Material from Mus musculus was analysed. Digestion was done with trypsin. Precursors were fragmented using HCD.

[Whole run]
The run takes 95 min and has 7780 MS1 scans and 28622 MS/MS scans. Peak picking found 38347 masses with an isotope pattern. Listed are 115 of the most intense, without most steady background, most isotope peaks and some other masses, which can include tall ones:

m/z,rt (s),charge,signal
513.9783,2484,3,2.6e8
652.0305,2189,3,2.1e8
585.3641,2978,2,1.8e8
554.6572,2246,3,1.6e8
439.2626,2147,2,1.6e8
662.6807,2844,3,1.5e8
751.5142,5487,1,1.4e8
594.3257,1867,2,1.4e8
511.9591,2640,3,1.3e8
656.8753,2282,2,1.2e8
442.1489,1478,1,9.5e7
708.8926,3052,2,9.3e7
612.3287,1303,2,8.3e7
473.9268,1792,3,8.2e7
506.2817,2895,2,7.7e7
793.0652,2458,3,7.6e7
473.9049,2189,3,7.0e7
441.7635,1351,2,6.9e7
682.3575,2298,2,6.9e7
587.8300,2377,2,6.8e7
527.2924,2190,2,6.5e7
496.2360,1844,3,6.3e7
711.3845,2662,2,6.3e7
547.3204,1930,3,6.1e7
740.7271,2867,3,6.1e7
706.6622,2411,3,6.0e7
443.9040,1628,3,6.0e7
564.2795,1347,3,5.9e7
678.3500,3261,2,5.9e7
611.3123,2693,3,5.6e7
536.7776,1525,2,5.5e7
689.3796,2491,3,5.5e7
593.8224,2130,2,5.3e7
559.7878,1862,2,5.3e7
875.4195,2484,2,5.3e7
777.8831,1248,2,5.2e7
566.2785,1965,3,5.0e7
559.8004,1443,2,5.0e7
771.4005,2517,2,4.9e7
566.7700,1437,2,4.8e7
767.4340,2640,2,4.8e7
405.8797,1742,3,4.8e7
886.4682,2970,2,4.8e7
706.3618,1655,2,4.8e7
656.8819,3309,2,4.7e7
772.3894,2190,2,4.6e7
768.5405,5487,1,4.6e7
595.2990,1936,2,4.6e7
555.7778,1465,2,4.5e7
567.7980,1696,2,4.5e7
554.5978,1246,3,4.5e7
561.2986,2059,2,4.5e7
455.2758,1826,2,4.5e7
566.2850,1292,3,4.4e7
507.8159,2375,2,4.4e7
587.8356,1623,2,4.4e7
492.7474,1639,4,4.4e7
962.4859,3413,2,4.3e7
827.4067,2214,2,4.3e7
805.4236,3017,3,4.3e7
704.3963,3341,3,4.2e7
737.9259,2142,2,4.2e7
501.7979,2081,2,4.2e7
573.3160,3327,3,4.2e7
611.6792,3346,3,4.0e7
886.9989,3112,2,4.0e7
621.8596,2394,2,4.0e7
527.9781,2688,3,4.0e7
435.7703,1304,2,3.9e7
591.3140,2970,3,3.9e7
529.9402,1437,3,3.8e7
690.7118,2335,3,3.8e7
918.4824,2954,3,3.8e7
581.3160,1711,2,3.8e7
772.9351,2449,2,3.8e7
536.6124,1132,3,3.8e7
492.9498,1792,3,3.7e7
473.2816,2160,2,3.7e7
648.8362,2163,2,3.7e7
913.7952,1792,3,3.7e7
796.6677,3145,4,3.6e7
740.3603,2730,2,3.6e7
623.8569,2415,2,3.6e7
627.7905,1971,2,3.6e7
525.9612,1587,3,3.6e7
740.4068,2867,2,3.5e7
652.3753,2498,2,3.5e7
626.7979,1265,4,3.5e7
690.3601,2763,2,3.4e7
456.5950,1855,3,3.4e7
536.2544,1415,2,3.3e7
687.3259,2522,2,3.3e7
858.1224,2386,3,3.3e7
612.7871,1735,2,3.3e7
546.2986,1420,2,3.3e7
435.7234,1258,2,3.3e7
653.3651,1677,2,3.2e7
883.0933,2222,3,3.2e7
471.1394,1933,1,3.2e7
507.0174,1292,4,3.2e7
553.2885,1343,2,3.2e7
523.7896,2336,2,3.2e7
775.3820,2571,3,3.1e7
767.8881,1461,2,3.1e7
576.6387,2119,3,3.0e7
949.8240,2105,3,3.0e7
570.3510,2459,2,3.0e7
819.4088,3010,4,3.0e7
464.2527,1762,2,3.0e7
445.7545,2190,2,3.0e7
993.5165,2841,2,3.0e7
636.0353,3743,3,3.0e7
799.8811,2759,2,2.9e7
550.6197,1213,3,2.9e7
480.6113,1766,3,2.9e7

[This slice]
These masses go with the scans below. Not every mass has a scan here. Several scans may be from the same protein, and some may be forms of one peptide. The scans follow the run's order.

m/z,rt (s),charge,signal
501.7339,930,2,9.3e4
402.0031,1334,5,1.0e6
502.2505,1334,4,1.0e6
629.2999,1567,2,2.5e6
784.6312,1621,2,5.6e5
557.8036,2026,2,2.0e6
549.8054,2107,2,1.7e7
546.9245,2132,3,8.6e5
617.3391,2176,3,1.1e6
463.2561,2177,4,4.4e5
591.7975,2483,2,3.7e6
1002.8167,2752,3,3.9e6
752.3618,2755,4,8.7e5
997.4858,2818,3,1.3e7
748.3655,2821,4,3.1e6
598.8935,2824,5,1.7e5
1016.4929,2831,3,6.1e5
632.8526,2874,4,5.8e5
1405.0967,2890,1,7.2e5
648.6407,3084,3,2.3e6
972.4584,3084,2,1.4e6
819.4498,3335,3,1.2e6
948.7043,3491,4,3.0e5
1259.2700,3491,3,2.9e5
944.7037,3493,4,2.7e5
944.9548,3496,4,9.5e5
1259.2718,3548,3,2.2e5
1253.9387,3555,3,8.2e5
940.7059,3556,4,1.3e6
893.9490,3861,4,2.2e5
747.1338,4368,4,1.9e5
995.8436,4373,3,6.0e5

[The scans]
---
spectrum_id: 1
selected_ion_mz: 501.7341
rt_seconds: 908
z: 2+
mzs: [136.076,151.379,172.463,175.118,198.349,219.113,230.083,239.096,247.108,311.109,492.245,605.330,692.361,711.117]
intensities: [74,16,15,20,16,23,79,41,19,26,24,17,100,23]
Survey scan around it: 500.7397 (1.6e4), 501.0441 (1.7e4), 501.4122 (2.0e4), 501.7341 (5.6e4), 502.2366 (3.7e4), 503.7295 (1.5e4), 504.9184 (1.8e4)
Matches:
- YM[Oxidation]SITSER: 99%
Ions assigned: 136.076 Imm-Y, 175.118 y1, 247.108 b2-CH4SO, 311.109 b2, 492.245 y4, 605.330 y5, 692.361 y6

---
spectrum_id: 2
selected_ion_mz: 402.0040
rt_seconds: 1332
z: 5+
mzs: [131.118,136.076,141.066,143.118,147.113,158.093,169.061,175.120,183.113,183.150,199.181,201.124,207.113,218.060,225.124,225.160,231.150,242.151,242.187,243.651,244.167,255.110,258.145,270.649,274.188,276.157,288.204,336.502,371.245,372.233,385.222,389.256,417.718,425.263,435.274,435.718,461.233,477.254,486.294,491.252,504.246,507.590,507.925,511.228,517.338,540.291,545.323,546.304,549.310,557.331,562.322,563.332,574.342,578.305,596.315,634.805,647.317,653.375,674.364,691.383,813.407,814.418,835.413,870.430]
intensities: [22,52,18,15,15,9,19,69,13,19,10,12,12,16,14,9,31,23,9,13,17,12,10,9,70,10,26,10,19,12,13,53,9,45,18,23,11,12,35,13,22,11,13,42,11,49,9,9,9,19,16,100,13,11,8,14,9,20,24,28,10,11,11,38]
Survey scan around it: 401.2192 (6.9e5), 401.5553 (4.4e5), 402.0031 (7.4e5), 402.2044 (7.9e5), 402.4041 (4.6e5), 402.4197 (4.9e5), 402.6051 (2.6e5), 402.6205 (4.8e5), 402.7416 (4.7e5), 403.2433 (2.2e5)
Matches:
- QGADRPLGGFHGC[Carbamidomethyl]IHEVR: 99%
Ions assigned: 158.093 a2, 169.061 b2-NH3, 175.120 y1, 270.649 y4++, 274.188 y2, 336.502 y8+++, 385.222 y3-H2O, 417.718 b9-H2O++, 435.718 y7++, 461.233 y12+++, 491.252 b10-H2O++, 504.246 y8++, 511.228 b5-NH3, 540.291 y4, 634.805 y11++, 653.375 y5, 813.407 y6, 835.413 b9-NH3, 870.430 y7

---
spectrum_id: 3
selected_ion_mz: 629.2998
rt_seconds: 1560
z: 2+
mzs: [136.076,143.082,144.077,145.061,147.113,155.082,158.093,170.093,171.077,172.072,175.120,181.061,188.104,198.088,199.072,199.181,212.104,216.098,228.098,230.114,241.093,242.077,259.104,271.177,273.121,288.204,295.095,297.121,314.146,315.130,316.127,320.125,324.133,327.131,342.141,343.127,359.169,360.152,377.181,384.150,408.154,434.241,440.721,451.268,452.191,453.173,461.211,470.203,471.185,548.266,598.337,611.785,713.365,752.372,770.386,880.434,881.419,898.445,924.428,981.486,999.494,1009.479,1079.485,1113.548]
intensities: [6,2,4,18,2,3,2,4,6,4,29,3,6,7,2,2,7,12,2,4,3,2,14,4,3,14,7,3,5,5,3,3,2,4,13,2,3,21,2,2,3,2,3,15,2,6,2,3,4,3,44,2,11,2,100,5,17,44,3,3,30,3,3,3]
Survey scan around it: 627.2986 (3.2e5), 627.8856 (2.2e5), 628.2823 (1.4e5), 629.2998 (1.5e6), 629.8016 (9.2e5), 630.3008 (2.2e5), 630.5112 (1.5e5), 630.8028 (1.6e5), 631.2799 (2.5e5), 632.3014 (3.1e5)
Matches:
- SGNTQGDFYIR: 99%
Ions assigned: 136.076 Imm-Y, 144.077 internal-GN-CO, 145.061 b2, 158.093 y1-NH3, 172.072 internal-GN, 175.120 y1, 188.104 internal-NT-CO, 198.088 internal-NT-H2O, 212.104 internal-TQ-H2O, 216.098 internal-NT, 230.114 internal-TQ, 241.093 b3-H2O, 242.077 b3-NH3, 259.104 b3, 271.177 y2-NH3, 273.121 internal-GNT, 288.204 y2, 320.125 internal-GDF, 342.141 b4-H2O, 343.127 b4-NH3, 360.152 b4, 377.181 y6-NH3++, 434.241 y3-NH3, 440.721 y7-H2O++, 451.268 y3, 470.203 b5-H2O, 471.185 b5-NH3, 548.266 y9-H2O++, 598.337 y4, 713.365 y5, 752.372 y6-H2O, 770.386 y6, 880.434 y7-H2O, 881.419 y7-NH3, 898.445 y7, 981.486 y8-H2O, 999.494 y8

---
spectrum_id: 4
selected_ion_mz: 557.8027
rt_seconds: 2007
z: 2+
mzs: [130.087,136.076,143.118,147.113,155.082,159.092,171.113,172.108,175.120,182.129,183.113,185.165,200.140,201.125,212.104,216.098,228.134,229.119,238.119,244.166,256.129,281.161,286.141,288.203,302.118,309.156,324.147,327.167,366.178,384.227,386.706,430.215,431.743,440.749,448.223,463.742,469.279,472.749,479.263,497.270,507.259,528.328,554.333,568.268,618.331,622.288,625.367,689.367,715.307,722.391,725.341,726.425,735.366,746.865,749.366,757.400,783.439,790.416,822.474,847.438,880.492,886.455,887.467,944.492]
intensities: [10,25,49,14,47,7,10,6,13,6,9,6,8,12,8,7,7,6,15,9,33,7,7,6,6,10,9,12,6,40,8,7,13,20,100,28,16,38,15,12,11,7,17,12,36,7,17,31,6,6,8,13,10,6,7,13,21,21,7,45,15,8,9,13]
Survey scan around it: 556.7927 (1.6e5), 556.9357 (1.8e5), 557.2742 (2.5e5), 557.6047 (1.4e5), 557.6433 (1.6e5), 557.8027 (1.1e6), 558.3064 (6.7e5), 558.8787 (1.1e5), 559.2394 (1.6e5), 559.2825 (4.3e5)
Matches:
- GLPGTAGLPGM[Oxidation]K: 98%
Ions assigned: 130.087 y1-NH3, 143.118 a2, 147.113 y1, 155.082 internal-PG, 171.113 b2, 238.119 internal-PGT-H2O, 256.129 internal-PGT, 302.118 internal-PGM[Oxidation], 327.167 internal-PGTA, 384.227 y4-CH4SO, 386.706 y8-H2O++, 430.215 y4-H2O, 440.749 y10-CH4SO++, 448.223 y4, 463.742 y10-H2O++, 469.279 a6, 472.749 y10++, 479.263 b6-H2O, 497.270 b6, 554.333 y6-CH4SO, 618.331 y6, 625.367 y7-CH4SO, 689.367 y7, 783.439 y9-CH4SO, 790.416 y8, 847.438 y9, 880.492 y10-CH4SO, 944.492 y10

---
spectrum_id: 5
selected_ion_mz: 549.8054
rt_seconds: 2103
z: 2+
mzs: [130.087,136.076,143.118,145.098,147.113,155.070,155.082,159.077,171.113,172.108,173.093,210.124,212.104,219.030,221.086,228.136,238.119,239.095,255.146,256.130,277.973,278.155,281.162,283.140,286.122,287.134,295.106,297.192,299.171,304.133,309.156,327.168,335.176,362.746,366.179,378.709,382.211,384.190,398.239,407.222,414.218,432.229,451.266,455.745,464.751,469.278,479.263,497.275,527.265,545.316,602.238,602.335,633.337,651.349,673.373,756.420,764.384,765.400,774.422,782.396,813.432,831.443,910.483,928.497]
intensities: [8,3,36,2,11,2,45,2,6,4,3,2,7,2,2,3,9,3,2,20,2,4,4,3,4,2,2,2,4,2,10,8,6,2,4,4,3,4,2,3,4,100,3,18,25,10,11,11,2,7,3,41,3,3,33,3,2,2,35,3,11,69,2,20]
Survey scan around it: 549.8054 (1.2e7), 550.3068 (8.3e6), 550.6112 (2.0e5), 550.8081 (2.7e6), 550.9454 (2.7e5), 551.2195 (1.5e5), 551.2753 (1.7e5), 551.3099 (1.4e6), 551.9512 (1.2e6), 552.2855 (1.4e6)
Compared with scan 4, the neutral mass is about 15.99 Da lighter. Recurring here: scan 4's b2, b6 and y1. Shifted by that mass: scan 4's y4 to 432.229, y6 to 602.335, y7 to 673.373, y8 to 774.422, y9 to 831.443.
Matches:
- GLPGTAGLPGMK: 99%
Ions assigned: 130.087 y1-NH3, 143.118 a2, 145.098 internal-TA-CO, 147.113 y1, 155.082 internal-PG, 159.077 internal-GT, 171.113 b2, 173.093 internal-TA, 238.119 internal-PGT-H2O, 256.130 internal-PGT, 278.155 y2, 286.122 internal-PGM, 287.134 internal-GTAG, 327.168 internal-PGTA, 335.176 y3, 378.709 y8-H2O++, 384.190 internal-PGTAG, 407.222 y9-H2O++, 414.218 y4-H2O, 432.229 y4, 455.745 y10-H2O++, 464.751 y10++, 469.278 a6, 479.263 b6-H2O, 497.275 b6, 545.316 y5, 602.335 y6, 673.373 y7, 774.422 y8, 813.432 y9-H2O, 831.443 y9, 910.483 y10-H2O, 928.497 y10

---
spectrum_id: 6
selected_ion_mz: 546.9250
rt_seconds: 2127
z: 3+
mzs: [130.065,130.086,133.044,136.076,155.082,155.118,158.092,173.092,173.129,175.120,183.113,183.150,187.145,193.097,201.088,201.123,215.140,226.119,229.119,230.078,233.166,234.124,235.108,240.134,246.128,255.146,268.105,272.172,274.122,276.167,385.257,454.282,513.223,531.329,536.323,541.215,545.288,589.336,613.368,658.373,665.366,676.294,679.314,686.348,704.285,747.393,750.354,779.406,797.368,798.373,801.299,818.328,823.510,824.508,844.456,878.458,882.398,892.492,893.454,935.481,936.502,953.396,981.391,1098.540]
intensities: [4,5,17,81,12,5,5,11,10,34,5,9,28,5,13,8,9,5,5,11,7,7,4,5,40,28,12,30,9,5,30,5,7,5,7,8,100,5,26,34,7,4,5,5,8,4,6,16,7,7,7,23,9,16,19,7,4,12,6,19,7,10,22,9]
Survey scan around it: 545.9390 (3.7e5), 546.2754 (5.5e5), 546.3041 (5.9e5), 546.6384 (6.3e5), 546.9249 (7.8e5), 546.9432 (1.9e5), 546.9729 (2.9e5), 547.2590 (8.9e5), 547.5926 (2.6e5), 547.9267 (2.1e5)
Matches:
- C[Carbamidomethyl]INH[Oxidation]YGGYLC[Carbamidomethyl]LPR: 75%
Ions assigned: 133.044 a1, 136.076 Imm-Y, 158.092 y1-NH3, 175.120 y1, 246.128 a2, 255.146 y2-NH3, 268.105 internal-NH[Oxidation], 272.172 y2, 274.122 b2, 385.257 y3, 513.223 a4, 541.215 b4, 545.288 y4, 658.373 y5, 676.294 a5, 704.285 b5, 801.299 b7-NH3, 818.328 b7, 878.458 y7, 935.481 y8, 953.396 a8, 981.391 b8, 1098.540 y9

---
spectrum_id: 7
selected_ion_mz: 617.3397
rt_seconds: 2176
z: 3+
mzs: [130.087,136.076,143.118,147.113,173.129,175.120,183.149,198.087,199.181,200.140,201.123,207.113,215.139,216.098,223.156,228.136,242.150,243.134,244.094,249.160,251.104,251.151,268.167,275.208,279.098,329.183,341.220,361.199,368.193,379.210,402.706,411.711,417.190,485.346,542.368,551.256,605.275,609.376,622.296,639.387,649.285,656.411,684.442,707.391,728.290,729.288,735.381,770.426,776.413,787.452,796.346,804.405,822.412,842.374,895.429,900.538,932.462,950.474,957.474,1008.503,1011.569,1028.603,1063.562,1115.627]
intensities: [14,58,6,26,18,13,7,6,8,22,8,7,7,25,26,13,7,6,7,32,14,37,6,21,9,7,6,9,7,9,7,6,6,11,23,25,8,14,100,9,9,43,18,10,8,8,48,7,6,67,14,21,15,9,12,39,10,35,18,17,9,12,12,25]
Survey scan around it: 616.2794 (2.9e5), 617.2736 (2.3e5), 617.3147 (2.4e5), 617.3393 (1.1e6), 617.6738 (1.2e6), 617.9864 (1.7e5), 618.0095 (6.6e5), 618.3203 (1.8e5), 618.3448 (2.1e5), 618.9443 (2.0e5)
Matches:
- HLQGDALSQLMNGPIKK: 99%
Ions assigned: 130.087 y1-NH3, 147.113 y1, 173.129 internal-LS-CO, 198.087 internal-SQ-H2O, 201.123 internal-LS, 216.098 internal-SQ, 223.156 a2, 242.150 internal-LQ, 244.094 internal-GDA, 251.151 b2, 268.167 internal-GPI, 275.208 y2, 329.183 internal-LSQ, 361.199 b3-H2O, 368.193 b7++, 379.210 b3, 402.706 b8-H2O++, 411.711 b8++, 485.346 y4, 542.368 y5, 551.256 b5, 605.275 b6-NH3, 622.296 b6, 639.387 y6-NH3, 656.411 y6, 735.381 b7, 770.426 y7-NH3, 787.452 y7, 804.405 b8-H2O, 822.412 b8, 900.538 y8, 932.462 b9-H2O, 950.474 b9, 1011.569 y9-NH3, 1028.603 y9, 1063.562 b10, 1115.627 y10

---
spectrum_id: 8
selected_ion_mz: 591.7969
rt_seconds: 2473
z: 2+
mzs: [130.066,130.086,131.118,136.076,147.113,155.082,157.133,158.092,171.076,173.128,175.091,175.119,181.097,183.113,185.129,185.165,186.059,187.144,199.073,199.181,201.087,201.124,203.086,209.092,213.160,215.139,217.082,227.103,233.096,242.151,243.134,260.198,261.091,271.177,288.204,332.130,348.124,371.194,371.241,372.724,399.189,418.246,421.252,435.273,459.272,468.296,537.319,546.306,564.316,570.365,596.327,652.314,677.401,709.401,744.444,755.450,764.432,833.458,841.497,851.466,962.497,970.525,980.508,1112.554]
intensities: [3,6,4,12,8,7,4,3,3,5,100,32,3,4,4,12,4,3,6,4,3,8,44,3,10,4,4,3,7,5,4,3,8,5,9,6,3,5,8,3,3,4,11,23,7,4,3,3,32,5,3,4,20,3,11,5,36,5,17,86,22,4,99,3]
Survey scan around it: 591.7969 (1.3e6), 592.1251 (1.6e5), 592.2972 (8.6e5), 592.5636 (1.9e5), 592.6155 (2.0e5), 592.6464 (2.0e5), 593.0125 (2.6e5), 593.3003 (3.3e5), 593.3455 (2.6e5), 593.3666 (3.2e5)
Matches:
- AMESSLEFLR: 99%
Ions assigned: 158.092 y1-NH3, 173.128 internal-SL-CO, 175.091 a2, 175.119 y1, 183.113 internal-SL-H2O, 199.073 internal-ES-H2O, 201.124 internal-SL, 203.086 b2, 215.139 internal-LE-CO, 217.082 internal-ES, 233.096 internal-ME-CO, 243.134 internal-LE, 261.091 internal-ME, 271.177 y2-NH3, 288.204 y2, 332.130 b3, 348.124 internal-MES, 418.246 y3-NH3, 435.273 y3, 546.306 y4-H2O, 564.316 y4, 677.401 y5, 764.432 y6, 833.458 y7-H2O, 851.466 y7, 962.497 y8-H2O, 980.508 y8

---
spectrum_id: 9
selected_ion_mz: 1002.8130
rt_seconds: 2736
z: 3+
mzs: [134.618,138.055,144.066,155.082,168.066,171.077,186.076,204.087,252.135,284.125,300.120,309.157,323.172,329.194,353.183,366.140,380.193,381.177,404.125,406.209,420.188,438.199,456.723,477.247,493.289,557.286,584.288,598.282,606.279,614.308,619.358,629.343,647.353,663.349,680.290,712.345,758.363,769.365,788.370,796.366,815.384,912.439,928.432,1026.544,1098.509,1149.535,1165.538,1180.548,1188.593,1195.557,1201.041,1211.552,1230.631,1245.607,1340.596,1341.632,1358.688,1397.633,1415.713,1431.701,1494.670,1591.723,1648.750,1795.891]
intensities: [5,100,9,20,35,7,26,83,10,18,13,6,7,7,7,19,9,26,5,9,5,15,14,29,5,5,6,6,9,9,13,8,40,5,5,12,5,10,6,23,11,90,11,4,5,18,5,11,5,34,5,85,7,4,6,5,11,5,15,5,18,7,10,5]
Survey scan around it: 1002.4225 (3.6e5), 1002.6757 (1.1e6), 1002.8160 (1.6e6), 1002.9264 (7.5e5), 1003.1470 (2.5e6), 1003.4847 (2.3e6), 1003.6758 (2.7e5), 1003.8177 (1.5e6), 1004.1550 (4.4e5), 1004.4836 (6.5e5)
Matches:
- GLPGPPGAPGPQGFQGPPGEP[Oxidation]GEPGGSGPMGPR: 99%
Ions assigned: 155.082 internal-PG, 171.077 internal-P[Oxidation]G, 252.135 internal-PGP, 284.125 internal-PGE, 300.120 internal-GEP[Oxidation], 309.157 internal-GPPG, 323.172 internal-PPGA, 329.194 y3, 380.193 internal-PGPQ, 381.177 internal-PPGE, 406.209 internal-PGPPG, 456.723 y10++, 477.247 internal-PGPPGA, 557.286 y5, 584.288 internal-PGPQGF, 606.279 y13++, 614.308 y6, 619.358 a8, 629.343 b8-H2O, 647.353 b8, 758.363 y8, 796.366 y17++, 815.384 y9, 912.439 y10, 1026.544 b12, 1098.509 y12, 1180.548 y25++, 1211.552 y13, 1230.631 b14, 1340.596 y14, 1341.632 y29++, 1358.688 b15, 1415.713 b16, 1494.670 y16, 1591.723 y17, 1648.750 y18, 1795.891 b20

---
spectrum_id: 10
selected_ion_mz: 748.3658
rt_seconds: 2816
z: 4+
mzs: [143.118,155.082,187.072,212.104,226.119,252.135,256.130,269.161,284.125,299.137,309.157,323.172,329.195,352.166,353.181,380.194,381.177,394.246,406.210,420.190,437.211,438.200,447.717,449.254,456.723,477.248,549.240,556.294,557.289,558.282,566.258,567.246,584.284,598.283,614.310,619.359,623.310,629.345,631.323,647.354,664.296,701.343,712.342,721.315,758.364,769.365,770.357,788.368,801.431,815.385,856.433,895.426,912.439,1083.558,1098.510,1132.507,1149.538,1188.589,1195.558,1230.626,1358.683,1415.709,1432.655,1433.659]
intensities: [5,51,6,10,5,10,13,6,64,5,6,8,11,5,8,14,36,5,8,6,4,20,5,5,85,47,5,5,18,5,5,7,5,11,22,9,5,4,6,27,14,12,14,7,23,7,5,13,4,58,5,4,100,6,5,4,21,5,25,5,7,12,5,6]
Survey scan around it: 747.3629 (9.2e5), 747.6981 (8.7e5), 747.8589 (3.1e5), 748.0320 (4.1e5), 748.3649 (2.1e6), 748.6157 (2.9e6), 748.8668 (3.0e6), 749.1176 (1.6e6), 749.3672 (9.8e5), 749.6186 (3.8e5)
Relative to scan 9, the neutral mass is about 15.98 Da lighter. Recurring here: scan 9's y3, y5, y6, y8, y9, y10, y10++ and y12. Moved by the same mass, divided by the ion's charge: that scan's y13 to 1195.558, y13++ to 598.283, y17++ to 788.368.
Matches:
- GLPGPPGAPGPQGFQGPPGEPGEPGGSGPMGPR: 90%
Ions assigned: 143.118 a2, 155.082 internal-PG, 187.072 internal-GE, 212.104 internal-PGG, 226.119 internal-PQ, 252.135 internal-PGP, 284.125 internal-PGE, 299.137 internal-PGGS, 309.157 internal-GPPG, 323.172 internal-PPGA, 329.195 y3, 380.194 internal-PGPQ, 381.177 internal-PPGE, 406.210 internal-PGPPG, 438.200 internal-PGEPG, 447.717 y10-H2O++, 456.723 y10++, 477.248 internal-PGPPGA, 557.289 y5, 567.246 internal-PGEPGE, 584.284 internal-PGPQGF, 598.283 y13++, 614.310 y6, 619.359 a8, 629.345 b8-H2O, 647.354 b8, 701.343 y7, 758.364 y8, 788.368 y17++, 801.431 b10, 815.385 y9, 912.439 y10, 1083.558 b13, 1098.510 y12, 1195.558 y13, 1230.626 b14, 1358.683 b15, 1415.709 b16

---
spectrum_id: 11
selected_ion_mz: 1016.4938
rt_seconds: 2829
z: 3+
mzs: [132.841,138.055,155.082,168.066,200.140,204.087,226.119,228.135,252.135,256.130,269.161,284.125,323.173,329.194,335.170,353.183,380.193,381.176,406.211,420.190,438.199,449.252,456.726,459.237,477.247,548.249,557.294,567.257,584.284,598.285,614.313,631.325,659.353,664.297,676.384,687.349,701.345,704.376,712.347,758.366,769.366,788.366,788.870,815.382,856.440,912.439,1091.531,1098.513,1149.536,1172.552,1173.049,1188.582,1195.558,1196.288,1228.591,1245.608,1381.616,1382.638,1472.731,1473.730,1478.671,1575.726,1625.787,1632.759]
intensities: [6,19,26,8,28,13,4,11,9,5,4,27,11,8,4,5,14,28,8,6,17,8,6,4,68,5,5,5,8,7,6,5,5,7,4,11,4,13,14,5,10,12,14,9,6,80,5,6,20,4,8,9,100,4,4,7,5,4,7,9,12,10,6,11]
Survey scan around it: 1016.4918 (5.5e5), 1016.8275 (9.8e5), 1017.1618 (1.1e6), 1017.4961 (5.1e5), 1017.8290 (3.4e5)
Matches:
- [Carbamidomethyl]-GLPGPPGAPGPQGFQGPPGEPGEPGGSGPMGPR: 30%
Ions assigned: 155.082 internal-PG, 200.140 a2, 226.119 internal-PQ, 228.135 b2, 252.135 internal-PGP, 284.125 internal-PGE, 323.173 internal-PPGA, 329.194 y3, 380.193 internal-PGPQ, 381.176 internal-PPGE, 406.211 internal-PGPPG, 438.199 internal-PGEPG, 456.726 y10++, 477.247 internal-PGPPGA, 557.294 y5, 584.284 internal-PGPQGF, 598.285 y13++, 614.313 y6, 676.384 a8, 701.345 y7, 704.376 b8, 758.366 y8, 788.366 y17++, 788.870 y17++ iso1, 815.382 y9, 912.439 y10, 1098.513 y12, 1172.552 y25++, 1173.049 y25++ iso1, 1195.558 y13, 1381.616 y15, 1472.731 b16, 1473.730 b16 iso1, 1478.671 y16, 1575.726 y17, 1632.759 y18

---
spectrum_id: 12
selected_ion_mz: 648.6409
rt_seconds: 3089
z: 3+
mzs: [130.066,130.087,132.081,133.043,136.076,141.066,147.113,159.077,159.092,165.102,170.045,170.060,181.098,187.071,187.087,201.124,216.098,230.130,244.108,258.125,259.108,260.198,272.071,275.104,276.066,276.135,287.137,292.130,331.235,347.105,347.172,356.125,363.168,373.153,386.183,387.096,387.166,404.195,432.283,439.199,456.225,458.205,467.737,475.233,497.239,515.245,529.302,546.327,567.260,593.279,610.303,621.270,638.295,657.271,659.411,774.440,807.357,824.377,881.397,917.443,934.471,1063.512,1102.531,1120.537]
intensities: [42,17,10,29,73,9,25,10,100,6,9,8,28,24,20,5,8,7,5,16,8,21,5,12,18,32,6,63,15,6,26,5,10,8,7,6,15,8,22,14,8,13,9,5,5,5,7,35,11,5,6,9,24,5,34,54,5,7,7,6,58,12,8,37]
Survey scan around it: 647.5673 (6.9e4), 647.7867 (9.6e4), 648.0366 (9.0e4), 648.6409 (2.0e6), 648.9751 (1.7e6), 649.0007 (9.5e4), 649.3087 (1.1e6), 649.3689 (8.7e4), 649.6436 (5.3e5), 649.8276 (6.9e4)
Matches:
- YQFQAWGEC[Carbamidomethyl]DLNTALK: 99%
Ions assigned: 130.087 y1-NH3, 133.043 Imm-C(cam), 136.076 Imm-Y, 147.113 y1, 159.077 internal-GE-CO, 159.092 Imm-W, 187.071 internal-GE, 216.098 internal-NT, 230.130 internal-AW-CO, 244.108 internal-WG, 258.125 internal-AW, 260.198 y2, 275.104 b2-NH3, 276.066 internal-C[Carbamidomethyl]D, 276.135 internal-QF, 287.137 internal-NTA, 292.130 b2, 331.235 y3, 347.105 internal-GEC[Carbamidomethyl], 347.172 internal-FQA, 373.153 internal-WGE, 386.183 internal-QAW, 404.195 internal-QFQ, 432.283 y4, 439.199 b3, 467.737 y8++, 475.233 internal-QFQA, 529.302 y5-NH3, 546.327 y5, 567.260 b4, 610.303 a5, 621.270 b5-NH3, 638.295 b5, 659.411 y6, 774.440 y7, 824.377 b6, 881.397 b7, 917.443 y8-NH3, 934.471 y8, 1063.512 y9, 1102.531 y10-H2O, 1120.537 y10

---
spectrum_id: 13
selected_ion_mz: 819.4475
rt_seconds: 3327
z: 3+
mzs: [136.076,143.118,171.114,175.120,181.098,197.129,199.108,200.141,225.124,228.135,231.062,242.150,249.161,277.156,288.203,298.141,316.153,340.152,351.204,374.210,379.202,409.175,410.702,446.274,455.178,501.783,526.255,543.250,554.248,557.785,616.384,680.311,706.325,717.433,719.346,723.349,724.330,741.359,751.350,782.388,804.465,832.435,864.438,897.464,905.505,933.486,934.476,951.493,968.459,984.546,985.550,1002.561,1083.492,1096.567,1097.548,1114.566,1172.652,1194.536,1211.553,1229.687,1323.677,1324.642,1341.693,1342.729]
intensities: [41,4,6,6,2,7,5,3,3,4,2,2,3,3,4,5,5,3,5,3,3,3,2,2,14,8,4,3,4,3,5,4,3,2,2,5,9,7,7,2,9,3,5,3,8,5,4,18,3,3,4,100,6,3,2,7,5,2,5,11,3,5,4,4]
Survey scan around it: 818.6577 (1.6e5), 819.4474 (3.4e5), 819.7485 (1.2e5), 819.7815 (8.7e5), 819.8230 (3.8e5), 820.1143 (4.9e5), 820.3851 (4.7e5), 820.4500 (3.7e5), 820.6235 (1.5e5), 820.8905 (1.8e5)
Matches:
- QPAVGSNSPLYLGGIPTSTGLSALR: 99%
Ions assigned: 136.076 Imm-Y, 143.118 internal-AV-CO, 171.114 internal-AV, 175.120 y1, 181.098 internal-PT-H2O, 199.108 internal-PT, 228.135 internal-AVG, 249.161 internal-LY-CO, 277.156 internal-LY, 288.203 y2, 374.210 internal-PLY, 379.202 b4-NH3, 446.274 y4, 501.783 y10++, 616.384 y6, 717.433 y7, 723.349 b8-H2O, 724.330 b8-NH3, 741.359 b8, 804.465 y8, 905.505 y9, 933.486 b10-H2O, 934.476 b10-NH3, 951.493 b10, 984.546 y10-H2O, 985.550 y10-NH3, 1002.561 y10, 1097.548 b11-NH3, 1114.566 b11, 1172.652 y12, 1229.687 y13, 1323.677 b14-H2O, 1324.642 b14-NH3, 1341.693 b14

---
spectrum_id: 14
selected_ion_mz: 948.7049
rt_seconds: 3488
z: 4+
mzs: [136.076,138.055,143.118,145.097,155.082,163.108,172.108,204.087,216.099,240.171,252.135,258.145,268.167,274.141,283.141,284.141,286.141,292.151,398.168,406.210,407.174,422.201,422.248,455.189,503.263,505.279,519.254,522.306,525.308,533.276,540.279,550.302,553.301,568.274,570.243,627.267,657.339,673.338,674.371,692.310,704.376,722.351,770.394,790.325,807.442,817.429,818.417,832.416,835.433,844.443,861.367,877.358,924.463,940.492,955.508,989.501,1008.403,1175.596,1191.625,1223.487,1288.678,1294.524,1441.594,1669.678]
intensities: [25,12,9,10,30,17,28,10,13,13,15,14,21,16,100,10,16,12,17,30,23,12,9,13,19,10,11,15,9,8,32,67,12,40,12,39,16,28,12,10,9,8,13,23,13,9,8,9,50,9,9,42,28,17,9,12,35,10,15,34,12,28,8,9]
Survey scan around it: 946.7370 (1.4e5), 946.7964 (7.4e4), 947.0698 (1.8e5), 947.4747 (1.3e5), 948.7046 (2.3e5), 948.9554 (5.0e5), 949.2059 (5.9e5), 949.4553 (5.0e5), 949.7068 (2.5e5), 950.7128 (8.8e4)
Matches: unidentified

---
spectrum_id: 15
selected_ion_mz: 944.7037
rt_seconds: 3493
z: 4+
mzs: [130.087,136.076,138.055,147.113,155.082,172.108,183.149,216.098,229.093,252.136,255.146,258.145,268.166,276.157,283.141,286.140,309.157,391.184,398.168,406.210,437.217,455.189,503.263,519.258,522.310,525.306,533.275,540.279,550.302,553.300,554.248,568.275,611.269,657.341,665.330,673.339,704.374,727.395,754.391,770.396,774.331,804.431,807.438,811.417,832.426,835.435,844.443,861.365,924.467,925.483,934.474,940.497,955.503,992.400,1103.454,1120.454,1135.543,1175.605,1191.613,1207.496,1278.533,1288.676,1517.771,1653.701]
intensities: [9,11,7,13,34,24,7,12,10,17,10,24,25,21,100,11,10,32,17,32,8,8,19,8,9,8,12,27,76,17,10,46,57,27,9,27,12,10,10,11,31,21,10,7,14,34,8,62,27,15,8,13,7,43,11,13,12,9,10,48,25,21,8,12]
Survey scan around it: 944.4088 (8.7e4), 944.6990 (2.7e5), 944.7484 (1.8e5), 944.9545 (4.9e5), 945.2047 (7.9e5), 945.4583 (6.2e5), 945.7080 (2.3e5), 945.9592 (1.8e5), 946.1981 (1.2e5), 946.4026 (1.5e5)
Matches:
- DGIPGQPGLP[Oxidation]GPPGPPGPPGPPGLGGNFASQMSYGYDEK: 25%
- DGIPGQPGLPGPP[Oxidation]GPPGPPGPPGLGGNFASQMSYGYDEK: 20%
- DGIPGQPGLPGPPGPP[Oxidation]GPPGPPGLGGNFASQMSYGYDEK: 15%
- DGIPGQPGLPGPPGPPGPP[Oxidation]GPPGLGGNFASQMSYGYDEK: 10%
The peaks do not settle the modification site.
Ions assigned for the leading candidate: 130.087 y1-NH3, 136.076 Imm-Y, 147.113 y1, 155.082 internal-PG, 216.098 internal-SQ, 229.093 internal-GGN, 252.136 internal-GPP, 258.145 a3, 268.166 internal-GIP, 276.157 y2, 283.141 internal-PGQ, 286.140 b3, 309.157 internal-GPPG, 391.184 y3, 406.210 internal-PGPPG, 437.217 internal-PGQPG, 503.263 internal-PPGPPG, 519.258 internal-P[Oxidation]GPPGP, 540.279 a6, 550.302 internal-PGQPGL, 554.248 y4, 568.275 b6, 611.269 y5, 665.330 b7, 774.331 y6, 807.438 a9, 835.435 b9, 861.365 y7, 992.400 y8, 1120.454 y9, 1207.496 y10, 1278.533 y11, 1653.701 y15

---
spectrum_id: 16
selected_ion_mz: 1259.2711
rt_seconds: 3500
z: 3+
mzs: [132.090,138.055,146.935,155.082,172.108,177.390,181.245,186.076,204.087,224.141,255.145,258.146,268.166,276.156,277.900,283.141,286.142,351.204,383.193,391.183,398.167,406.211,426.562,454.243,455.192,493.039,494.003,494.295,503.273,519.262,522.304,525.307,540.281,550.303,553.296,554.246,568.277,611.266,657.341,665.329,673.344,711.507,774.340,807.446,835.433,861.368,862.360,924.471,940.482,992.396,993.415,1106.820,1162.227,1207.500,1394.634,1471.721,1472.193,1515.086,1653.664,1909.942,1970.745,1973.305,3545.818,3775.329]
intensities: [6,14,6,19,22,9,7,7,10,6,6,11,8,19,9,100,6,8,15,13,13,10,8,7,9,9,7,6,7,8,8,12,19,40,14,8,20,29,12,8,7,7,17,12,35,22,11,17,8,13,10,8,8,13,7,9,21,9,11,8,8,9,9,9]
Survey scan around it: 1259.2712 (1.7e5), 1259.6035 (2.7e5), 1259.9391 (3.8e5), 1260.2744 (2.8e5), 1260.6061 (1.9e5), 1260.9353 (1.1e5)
Matches:
- DGIPGQPGLP[Oxidation]GPPGPPGPPGPPGLGGNFASQMSYGYDEK: 15%
- DGIPGQPGLPGPP[Oxidation]GPPGPPGPPGLGGNFASQMSYGYDEK: 15%
- DGIPGQPGLPGPPGPP[Oxidation]GPPGPPGLGGNFASQMSYGYDEK: 15%
- DGIPGQPGLPGPPGPPGPP[Oxidation]GPPGLGGNFASQMSYGYDEK: 15%
The peaks do not settle the modification site.
Ions assigned for the leading candidate: 258.146 a3, 268.166 internal-GIP, 276.156 y2, 283.141 internal-PGQ, 286.142 b3, 383.193 b4, 391.183 y3, 406.211 internal-PGPPG, 540.281 a6, 550.303 internal-PGQPGL, 554.246 y4, 568.277 b6, 611.266 y5, 665.329 b7, 774.340 y6, 835.433 b9, 861.368 y7, 992.396 y8, 1207.500 y10, 1653.664 y15

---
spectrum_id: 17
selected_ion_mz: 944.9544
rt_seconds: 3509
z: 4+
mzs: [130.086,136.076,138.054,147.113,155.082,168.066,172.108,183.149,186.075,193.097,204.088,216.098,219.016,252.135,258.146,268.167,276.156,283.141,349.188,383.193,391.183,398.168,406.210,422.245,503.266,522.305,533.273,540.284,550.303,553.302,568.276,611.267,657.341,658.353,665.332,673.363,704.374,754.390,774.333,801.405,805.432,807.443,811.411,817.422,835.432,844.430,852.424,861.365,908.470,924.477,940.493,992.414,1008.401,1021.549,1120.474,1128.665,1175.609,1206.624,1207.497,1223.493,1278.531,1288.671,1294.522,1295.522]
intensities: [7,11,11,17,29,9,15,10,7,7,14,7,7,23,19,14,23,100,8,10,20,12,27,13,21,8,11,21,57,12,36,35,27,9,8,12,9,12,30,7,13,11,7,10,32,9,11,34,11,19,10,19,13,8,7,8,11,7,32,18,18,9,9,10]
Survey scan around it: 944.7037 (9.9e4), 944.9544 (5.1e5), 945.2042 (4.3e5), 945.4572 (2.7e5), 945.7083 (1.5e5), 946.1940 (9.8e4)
Matches:
- DGIPGQPGLP[Oxidation]GPPGPPGPPGPPGLGGNFASQMSYGYDEK as its M+1 isotope: 20%
- DGIPGQPGLPGPP[Oxidation]GPPGPPGPPGLGGNFASQMSYGYDEK as its M+1 isotope: 20%
- DGIPGQPGLPGPPGPP[Oxidation]GPPGPPGLGGNFASQMSYGYDEK as its M+1 isotope: 20%
- DGIPGQPGLPGPPGPPGPP[Oxidation]GPPGLGGNFASQMSYGYDEK as its M+1 isotope: 10%
The peaks do not settle the modification site.
Ions assigned for the leading candidate: 130.086 y1-NH3, 136.076 Imm-Y, 147.113 y1, 252.135 internal-GPP, 258.146 a3, 268.167 internal-GIP, 276.156 y2, 283.141 internal-PGQ, 349.188 internal-PPGP, 383.193 b4, 391.183 y3, 406.210 internal-PGPPG, 503.266 internal-PPGPPG, 550.303 internal-PGQPGL, 568.276 b6, 611.267 y5, 665.332 b7, 774.333 y6, 807.443 a9, 817.422 b9-H2O, 835.432 b9, 861.365 y7, 992.414 y8, 1120.474 y9, 1207.497 y10, 1278.531 y11

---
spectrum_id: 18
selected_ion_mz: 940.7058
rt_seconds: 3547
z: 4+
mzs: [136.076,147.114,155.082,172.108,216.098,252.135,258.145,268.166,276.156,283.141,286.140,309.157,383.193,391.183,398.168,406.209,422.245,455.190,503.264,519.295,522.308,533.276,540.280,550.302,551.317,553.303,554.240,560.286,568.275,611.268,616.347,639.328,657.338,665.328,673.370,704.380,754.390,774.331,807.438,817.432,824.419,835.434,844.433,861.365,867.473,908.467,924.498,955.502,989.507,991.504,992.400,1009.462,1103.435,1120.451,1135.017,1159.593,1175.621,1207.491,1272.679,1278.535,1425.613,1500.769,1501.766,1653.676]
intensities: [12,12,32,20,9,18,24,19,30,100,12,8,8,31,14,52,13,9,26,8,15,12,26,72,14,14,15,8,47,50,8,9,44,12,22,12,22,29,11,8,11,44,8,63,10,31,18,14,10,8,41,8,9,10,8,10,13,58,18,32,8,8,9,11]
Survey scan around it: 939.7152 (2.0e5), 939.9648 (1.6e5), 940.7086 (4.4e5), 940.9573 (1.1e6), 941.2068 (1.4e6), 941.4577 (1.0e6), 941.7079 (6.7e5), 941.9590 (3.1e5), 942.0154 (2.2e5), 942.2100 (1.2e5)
Matches:
- DGIPGQPGLPGPPGPPGPPGPPGLGGNFASQMSYGYDEK: 99%
Ions assigned: 136.076 Imm-Y, 147.114 y1, 155.082 internal-PG, 216.098 internal-SQ, 252.135 internal-PGP, 258.145 a3, 268.166 internal-GIP, 276.156 y2, 283.141 internal-PGQ, 286.140 b3, 309.157 internal-GPPG, 383.193 b4, 391.183 y3, 406.209 internal-PGPPG, 503.264 internal-PGPPGP, 519.295 internal-PGLPGP, 540.280 a6, 550.302 internal-PGQPGL, 568.275 b6, 611.268 y5, 665.328 b7, 774.331 y6, 807.438 a9, 835.434 b9, 861.365 y7, 989.507 b11, 992.400 y8, 1009.462 y19++, 1103.435 y9-NH3, 1135.017 y22++, 1207.491 y10, 1278.535 y11, 1425.613 y12, 1653.676 y15

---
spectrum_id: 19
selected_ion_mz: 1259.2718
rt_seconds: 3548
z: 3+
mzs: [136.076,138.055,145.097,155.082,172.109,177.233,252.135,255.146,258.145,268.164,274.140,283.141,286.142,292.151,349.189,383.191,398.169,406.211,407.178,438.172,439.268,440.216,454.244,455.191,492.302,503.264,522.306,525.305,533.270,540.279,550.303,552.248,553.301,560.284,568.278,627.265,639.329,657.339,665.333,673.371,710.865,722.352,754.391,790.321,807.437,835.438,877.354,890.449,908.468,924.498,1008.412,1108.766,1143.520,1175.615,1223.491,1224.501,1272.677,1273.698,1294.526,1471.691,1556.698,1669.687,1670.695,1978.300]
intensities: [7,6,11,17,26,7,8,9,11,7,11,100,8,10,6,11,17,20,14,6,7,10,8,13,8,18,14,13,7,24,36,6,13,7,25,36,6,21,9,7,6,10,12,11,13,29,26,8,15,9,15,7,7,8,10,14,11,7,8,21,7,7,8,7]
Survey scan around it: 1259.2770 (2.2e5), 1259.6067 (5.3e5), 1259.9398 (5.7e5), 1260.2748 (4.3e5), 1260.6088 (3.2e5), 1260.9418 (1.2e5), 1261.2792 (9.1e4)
Against scan 18, this peptide measures about 16.00 Da heavier. The peaks in common include scan 18's b3, b4, b6, b7 and b9. Moved by the same mass: scan 18's y8 to 1008.412, y10 to 1223.491, y11 to 1294.526, y15 to 1669.687.
Matches:
- DGIPGQPGLPGPPGPPGPPGPPGLGGNFASQM[Oxidation]SYGYDEK: 90%
Ions assigned: 136.076 Imm-Y, 258.145 a3, 286.142 b3, 383.191 b4, 440.216 b5, 540.279 a6, 568.278 b6, 665.333 b7, 722.352 b8, 807.437 a9, 835.438 b9, 1008.412 y8, 1223.491 y10, 1224.501 y10 iso1, 1294.526 y11, 1669.687 y15, 1670.695 y15 iso1

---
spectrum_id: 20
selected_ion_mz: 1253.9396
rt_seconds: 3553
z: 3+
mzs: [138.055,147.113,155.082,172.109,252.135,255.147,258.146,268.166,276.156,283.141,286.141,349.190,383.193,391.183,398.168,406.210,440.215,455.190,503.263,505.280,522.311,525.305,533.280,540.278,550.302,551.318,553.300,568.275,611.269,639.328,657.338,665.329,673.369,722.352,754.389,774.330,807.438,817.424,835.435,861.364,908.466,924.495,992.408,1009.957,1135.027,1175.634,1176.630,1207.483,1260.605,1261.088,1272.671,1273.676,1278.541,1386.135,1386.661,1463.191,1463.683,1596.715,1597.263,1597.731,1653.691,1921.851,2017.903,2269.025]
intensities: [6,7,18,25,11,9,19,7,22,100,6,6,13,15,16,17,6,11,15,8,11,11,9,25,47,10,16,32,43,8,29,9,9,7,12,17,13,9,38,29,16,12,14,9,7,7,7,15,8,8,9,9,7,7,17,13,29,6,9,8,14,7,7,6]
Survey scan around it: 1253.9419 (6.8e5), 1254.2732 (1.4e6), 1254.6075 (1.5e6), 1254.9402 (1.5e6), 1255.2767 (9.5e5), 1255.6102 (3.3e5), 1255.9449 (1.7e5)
The same neutral mass as scan 18, at another charge and at about the same time. Shared peaks include that scan's y5, y6, y7, y8, y10, y11, y15 and y22++.
Matches:
- DGIPGQPGLPGPPGPPGPPGPPGLGGNFASQMSYGYDEK: 99%
Ions assigned: 147.113 y1, 252.135 internal-PGP, 258.146 a3, 268.166 internal-GIP, 276.156 y2, 283.141 internal-PGQ, 286.141 b3, 349.190 internal-PGPP, 383.193 b4, 391.183 y3, 406.210 internal-PGPPG, 440.215 b5, 503.263 internal-PGPPGP, 540.278 a6, 550.302 internal-PGQPGL, 568.275 b6, 611.269 y5, 665.329 b7, 722.352 b8, 774.330 y6, 807.438 a9, 817.424 b9-H2O, 835.435 b9, 861.364 y7, 992.408 y8, 1135.027 y22++, 1207.483 y10, 1278.541 y11, 1386.135 y28++, 1463.191 y30++, 1463.683 y30++ iso1, 1653.691 y15, 2017.903 y19, 2269.025 y22

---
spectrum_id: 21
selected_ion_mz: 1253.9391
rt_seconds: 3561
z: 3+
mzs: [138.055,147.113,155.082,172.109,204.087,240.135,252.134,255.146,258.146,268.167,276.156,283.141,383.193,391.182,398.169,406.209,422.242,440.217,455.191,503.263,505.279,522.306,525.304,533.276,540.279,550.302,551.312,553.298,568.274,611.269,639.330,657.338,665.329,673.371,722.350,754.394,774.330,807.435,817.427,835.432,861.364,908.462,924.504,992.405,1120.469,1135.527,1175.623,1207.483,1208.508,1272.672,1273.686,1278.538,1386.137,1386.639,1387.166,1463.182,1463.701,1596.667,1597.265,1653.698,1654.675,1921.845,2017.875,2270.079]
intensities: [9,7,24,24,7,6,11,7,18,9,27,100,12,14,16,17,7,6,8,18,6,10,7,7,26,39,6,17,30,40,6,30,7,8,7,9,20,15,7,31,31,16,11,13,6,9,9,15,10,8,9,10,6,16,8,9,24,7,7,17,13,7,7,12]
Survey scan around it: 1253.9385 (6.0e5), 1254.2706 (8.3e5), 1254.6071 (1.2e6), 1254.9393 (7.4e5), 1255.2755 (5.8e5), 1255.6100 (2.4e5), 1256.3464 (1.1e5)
Same neutral mass as scan 18, in a different charge state and at about the same time. Recurring here: scan 18's y3, y5, y6, y7, y8, y10, y11 and y15.
Matches:
- DGIPGQPGLPGPPGPPGPPGPPGLGGNFASQMSYGYDEK: 99%
Ions assigned: 147.113 y1, 252.134 internal-PGP, 258.146 a3, 268.167 internal-GIP, 276.156 y2, 283.141 internal-PGQ, 383.193 b4, 391.182 y3, 406.209 internal-PGPPG, 422.242 internal-PGLPG, 440.217 b5, 503.263 internal-PGPPGP, 540.279 a6, 550.302 internal-PGQPGL, 568.274 b6, 611.269 y5, 665.329 b7, 722.350 b8, 774.330 y6, 807.435 a9, 817.427 b9-H2O, 835.432 b9, 861.364 y7, 992.405 y8, 1120.469 y9, 1207.483 y10, 1278.538 y11, 1386.137 y28++, 1386.639 y28++ iso1, 1463.182 y30++, 1596.667 y14, 1653.698 y15, 2017.875 y19

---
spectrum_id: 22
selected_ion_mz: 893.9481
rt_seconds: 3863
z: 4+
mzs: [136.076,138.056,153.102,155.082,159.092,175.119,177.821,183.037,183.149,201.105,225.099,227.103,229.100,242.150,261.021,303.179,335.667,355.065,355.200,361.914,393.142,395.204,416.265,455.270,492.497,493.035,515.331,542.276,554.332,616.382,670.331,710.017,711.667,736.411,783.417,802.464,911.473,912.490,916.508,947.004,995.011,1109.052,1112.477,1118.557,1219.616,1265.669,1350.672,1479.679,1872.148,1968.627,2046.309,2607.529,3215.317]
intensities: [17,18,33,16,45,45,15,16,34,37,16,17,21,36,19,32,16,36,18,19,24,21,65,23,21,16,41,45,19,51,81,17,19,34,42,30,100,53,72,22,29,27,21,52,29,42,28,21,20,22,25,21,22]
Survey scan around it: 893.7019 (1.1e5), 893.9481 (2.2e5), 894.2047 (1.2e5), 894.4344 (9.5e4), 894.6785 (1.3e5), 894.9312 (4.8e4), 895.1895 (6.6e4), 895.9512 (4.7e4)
Matches:
- HSGLFQIQPLGSPPFLVNC[Carbamidomethyl]EMTSDGGWTVIQR as its M+1 isotope: 98%
Ions assigned: 159.092 Imm-W, 175.119 y1, 225.099 b2, 242.150 internal-QI, 303.179 y2, 335.667 b6++, 355.200 internal-PLGS, 395.204 b4, 416.265 y3, 455.270 internal-PPFL, 515.331 y4, 542.276 b5, 554.332 internal-PPFLV, 616.382 y5, 670.331 b6, 783.417 b7, 802.464 y6, 911.473 b8, 916.508 y8, 1118.557 y10, 1219.616 y11, 1265.669 b12, 1350.672 y12, 1479.679 y13

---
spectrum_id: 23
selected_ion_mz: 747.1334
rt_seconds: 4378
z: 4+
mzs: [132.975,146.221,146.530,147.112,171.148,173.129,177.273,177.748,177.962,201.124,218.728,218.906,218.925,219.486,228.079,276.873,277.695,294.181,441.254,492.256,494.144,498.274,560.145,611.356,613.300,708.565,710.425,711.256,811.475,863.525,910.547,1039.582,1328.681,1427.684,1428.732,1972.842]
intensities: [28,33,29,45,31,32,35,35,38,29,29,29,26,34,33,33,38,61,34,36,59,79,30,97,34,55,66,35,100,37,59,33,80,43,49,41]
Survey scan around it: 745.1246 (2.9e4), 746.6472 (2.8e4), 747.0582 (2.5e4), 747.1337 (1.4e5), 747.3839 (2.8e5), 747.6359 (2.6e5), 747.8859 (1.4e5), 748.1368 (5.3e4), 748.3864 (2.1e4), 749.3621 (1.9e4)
Matches:
- TGPAATTLSDTAAAESLVDSSEVTVIGFFK: 90%
Ions assigned: 147.112 y1, 173.129 internal-LS-CO, 201.124 internal-LS, 294.181 y2, 441.254 y3, 498.274 y4, 611.356 y5, 710.425 y6, 811.475 y7, 910.547 y8, 1039.582 y9, 1328.681 y12, 1427.684 b16-H2O

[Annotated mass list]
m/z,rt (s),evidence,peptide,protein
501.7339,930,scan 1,YM[Oxidation]SITSER,Efemp2
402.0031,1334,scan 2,QGADRPLGGFHGC[Carbamidomethyl]IHEVR,Slit3
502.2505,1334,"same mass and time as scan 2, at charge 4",QGADRPLGGFHGC[Carbamidomethyl]IHEVR,Slit3
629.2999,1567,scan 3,SGNTQGDFYIR,Efemp2
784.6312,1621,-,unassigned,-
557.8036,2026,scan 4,GLPGTAGLPGM[Oxidation]K,Col1a1
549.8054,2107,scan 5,GLPGTAGLPGMK,Col1a1
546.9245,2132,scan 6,C[Carbamidomethyl]INH[Oxidation]YGGYLC[Carbamidomethyl]LPR (uncertain),"Efemp2, if the peptide is right"
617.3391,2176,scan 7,HLQGDALSQLMNGPIKK,Scpep1
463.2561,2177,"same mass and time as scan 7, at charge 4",HLQGDALSQLMNGPIKK,Scpep1
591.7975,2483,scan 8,AMESSLEFLR,Scpep1
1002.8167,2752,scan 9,GLPGPPGAPGPQGFQGPPGEP[Oxidation]GEPGGSGPMGPR,Col1a1
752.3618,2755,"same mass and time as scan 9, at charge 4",GLPGPPGAPGPQGFQGPPGEP[Oxidation]GEPGGSGPMGPR,Col1a1
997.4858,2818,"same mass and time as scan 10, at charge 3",GLPGPPGAPGPQGFQGPPGEPGEPGGSGPMGPR,Col1a1
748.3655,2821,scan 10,GLPGPPGAPGPQGFQGPPGEPGEPGGSGPMGPR,Col1a1
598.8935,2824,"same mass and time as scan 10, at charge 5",GLPGPPGAPGPQGFQGPPGEPGEPGGSGPMGPR,Col1a1
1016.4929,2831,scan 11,[Carbamidomethyl]-GLPGPPGAPGPQGFQGPPGEPGEPGGSGPMGPR (only a guess),"Col1a1, if the peptide is right"
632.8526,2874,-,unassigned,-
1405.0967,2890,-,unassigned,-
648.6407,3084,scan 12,YQFQAWGEC[Carbamidomethyl]DLNTALK,Ptn
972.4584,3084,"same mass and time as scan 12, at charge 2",YQFQAWGEC[Carbamidomethyl]DLNTALK,Ptn
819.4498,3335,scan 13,QPAVGSNSPLYLGGIPTSTGLSALR,Slit3
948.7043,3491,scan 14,unassigned,-
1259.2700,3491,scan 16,DGIPGQPGLP[Oxidation]GPPGPPGPPGPPGLGGNFASQMSYGYDEK (only a guess),"Col1a1, if the peptide is right"
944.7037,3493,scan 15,DGIPGQPGLP[Oxidation]GPPGPPGPPGPPGLGGNFASQMSYGYDEK (only a guess),"Col1a1, if the peptide is right"
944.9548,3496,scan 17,DGIPGQPGLP[Oxidation]GPPGPPGPPGPPGLGGNFASQMSYGYDEK as its M+1 isotope (only a guess),"Col1a1, if the peptide is right"
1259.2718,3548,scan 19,DGIPGQPGLPGPPGPPGPPGPPGLGGNFASQM[Oxidation]SYGYDEK,Col1a1
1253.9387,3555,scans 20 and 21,DGIPGQPGLPGPPGPPGPPGPPGLGGNFASQMSYGYDEK,Col1a1
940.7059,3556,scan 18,DGIPGQPGLPGPPGPPGPPGPPGLGGNFASQMSYGYDEK,Col1a1
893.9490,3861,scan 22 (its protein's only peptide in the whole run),HSGLFQIQPLGSPPFLVNC[Carbamidomethyl]EMTSDGGWTVIQR as its M+1 isotope,Angptl4 (rests on one peptide)
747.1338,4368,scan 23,TGPAATTLSDTAAAESLVDSSEVTVIGFFK,P4hb
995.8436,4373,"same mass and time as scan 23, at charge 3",TGPAATTLSDTAAAESLVDSSEVTVIGFFK,P4hb

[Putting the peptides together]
- Scans 1 and 3: 2 peptides of EGF-containing fibulin-like extracellular matrix protein 2 (Efemp2, Q9WVJ9). These scans cover residues 347-354 and 380-390 of its 443 residues. Scan 6 may belong here too.
- Scans 2 and 13: 2 peptides of Slit homolog 3 protein (Slit3, Q9WVB4). These scans cover residues 1268-1310 of its 1523 residues.
- Scans 4, 5, 9, 10, 18, 19, 20 and 21: 3 peptides of Collagen alpha-1(I) chain (Col1a1, P11087). These scans cover residues 122-160, 177-209 and 243-254 of its 1453 residues. Scans 11, 15, 16 and 17 may belong here too.
- Scans 7 and 8: 2 peptides of Retinoid-inducible serine carboxypeptidase (Scpep1, Q920A5). These scans cover residues 281-290 and 303-319 of its 452 residues.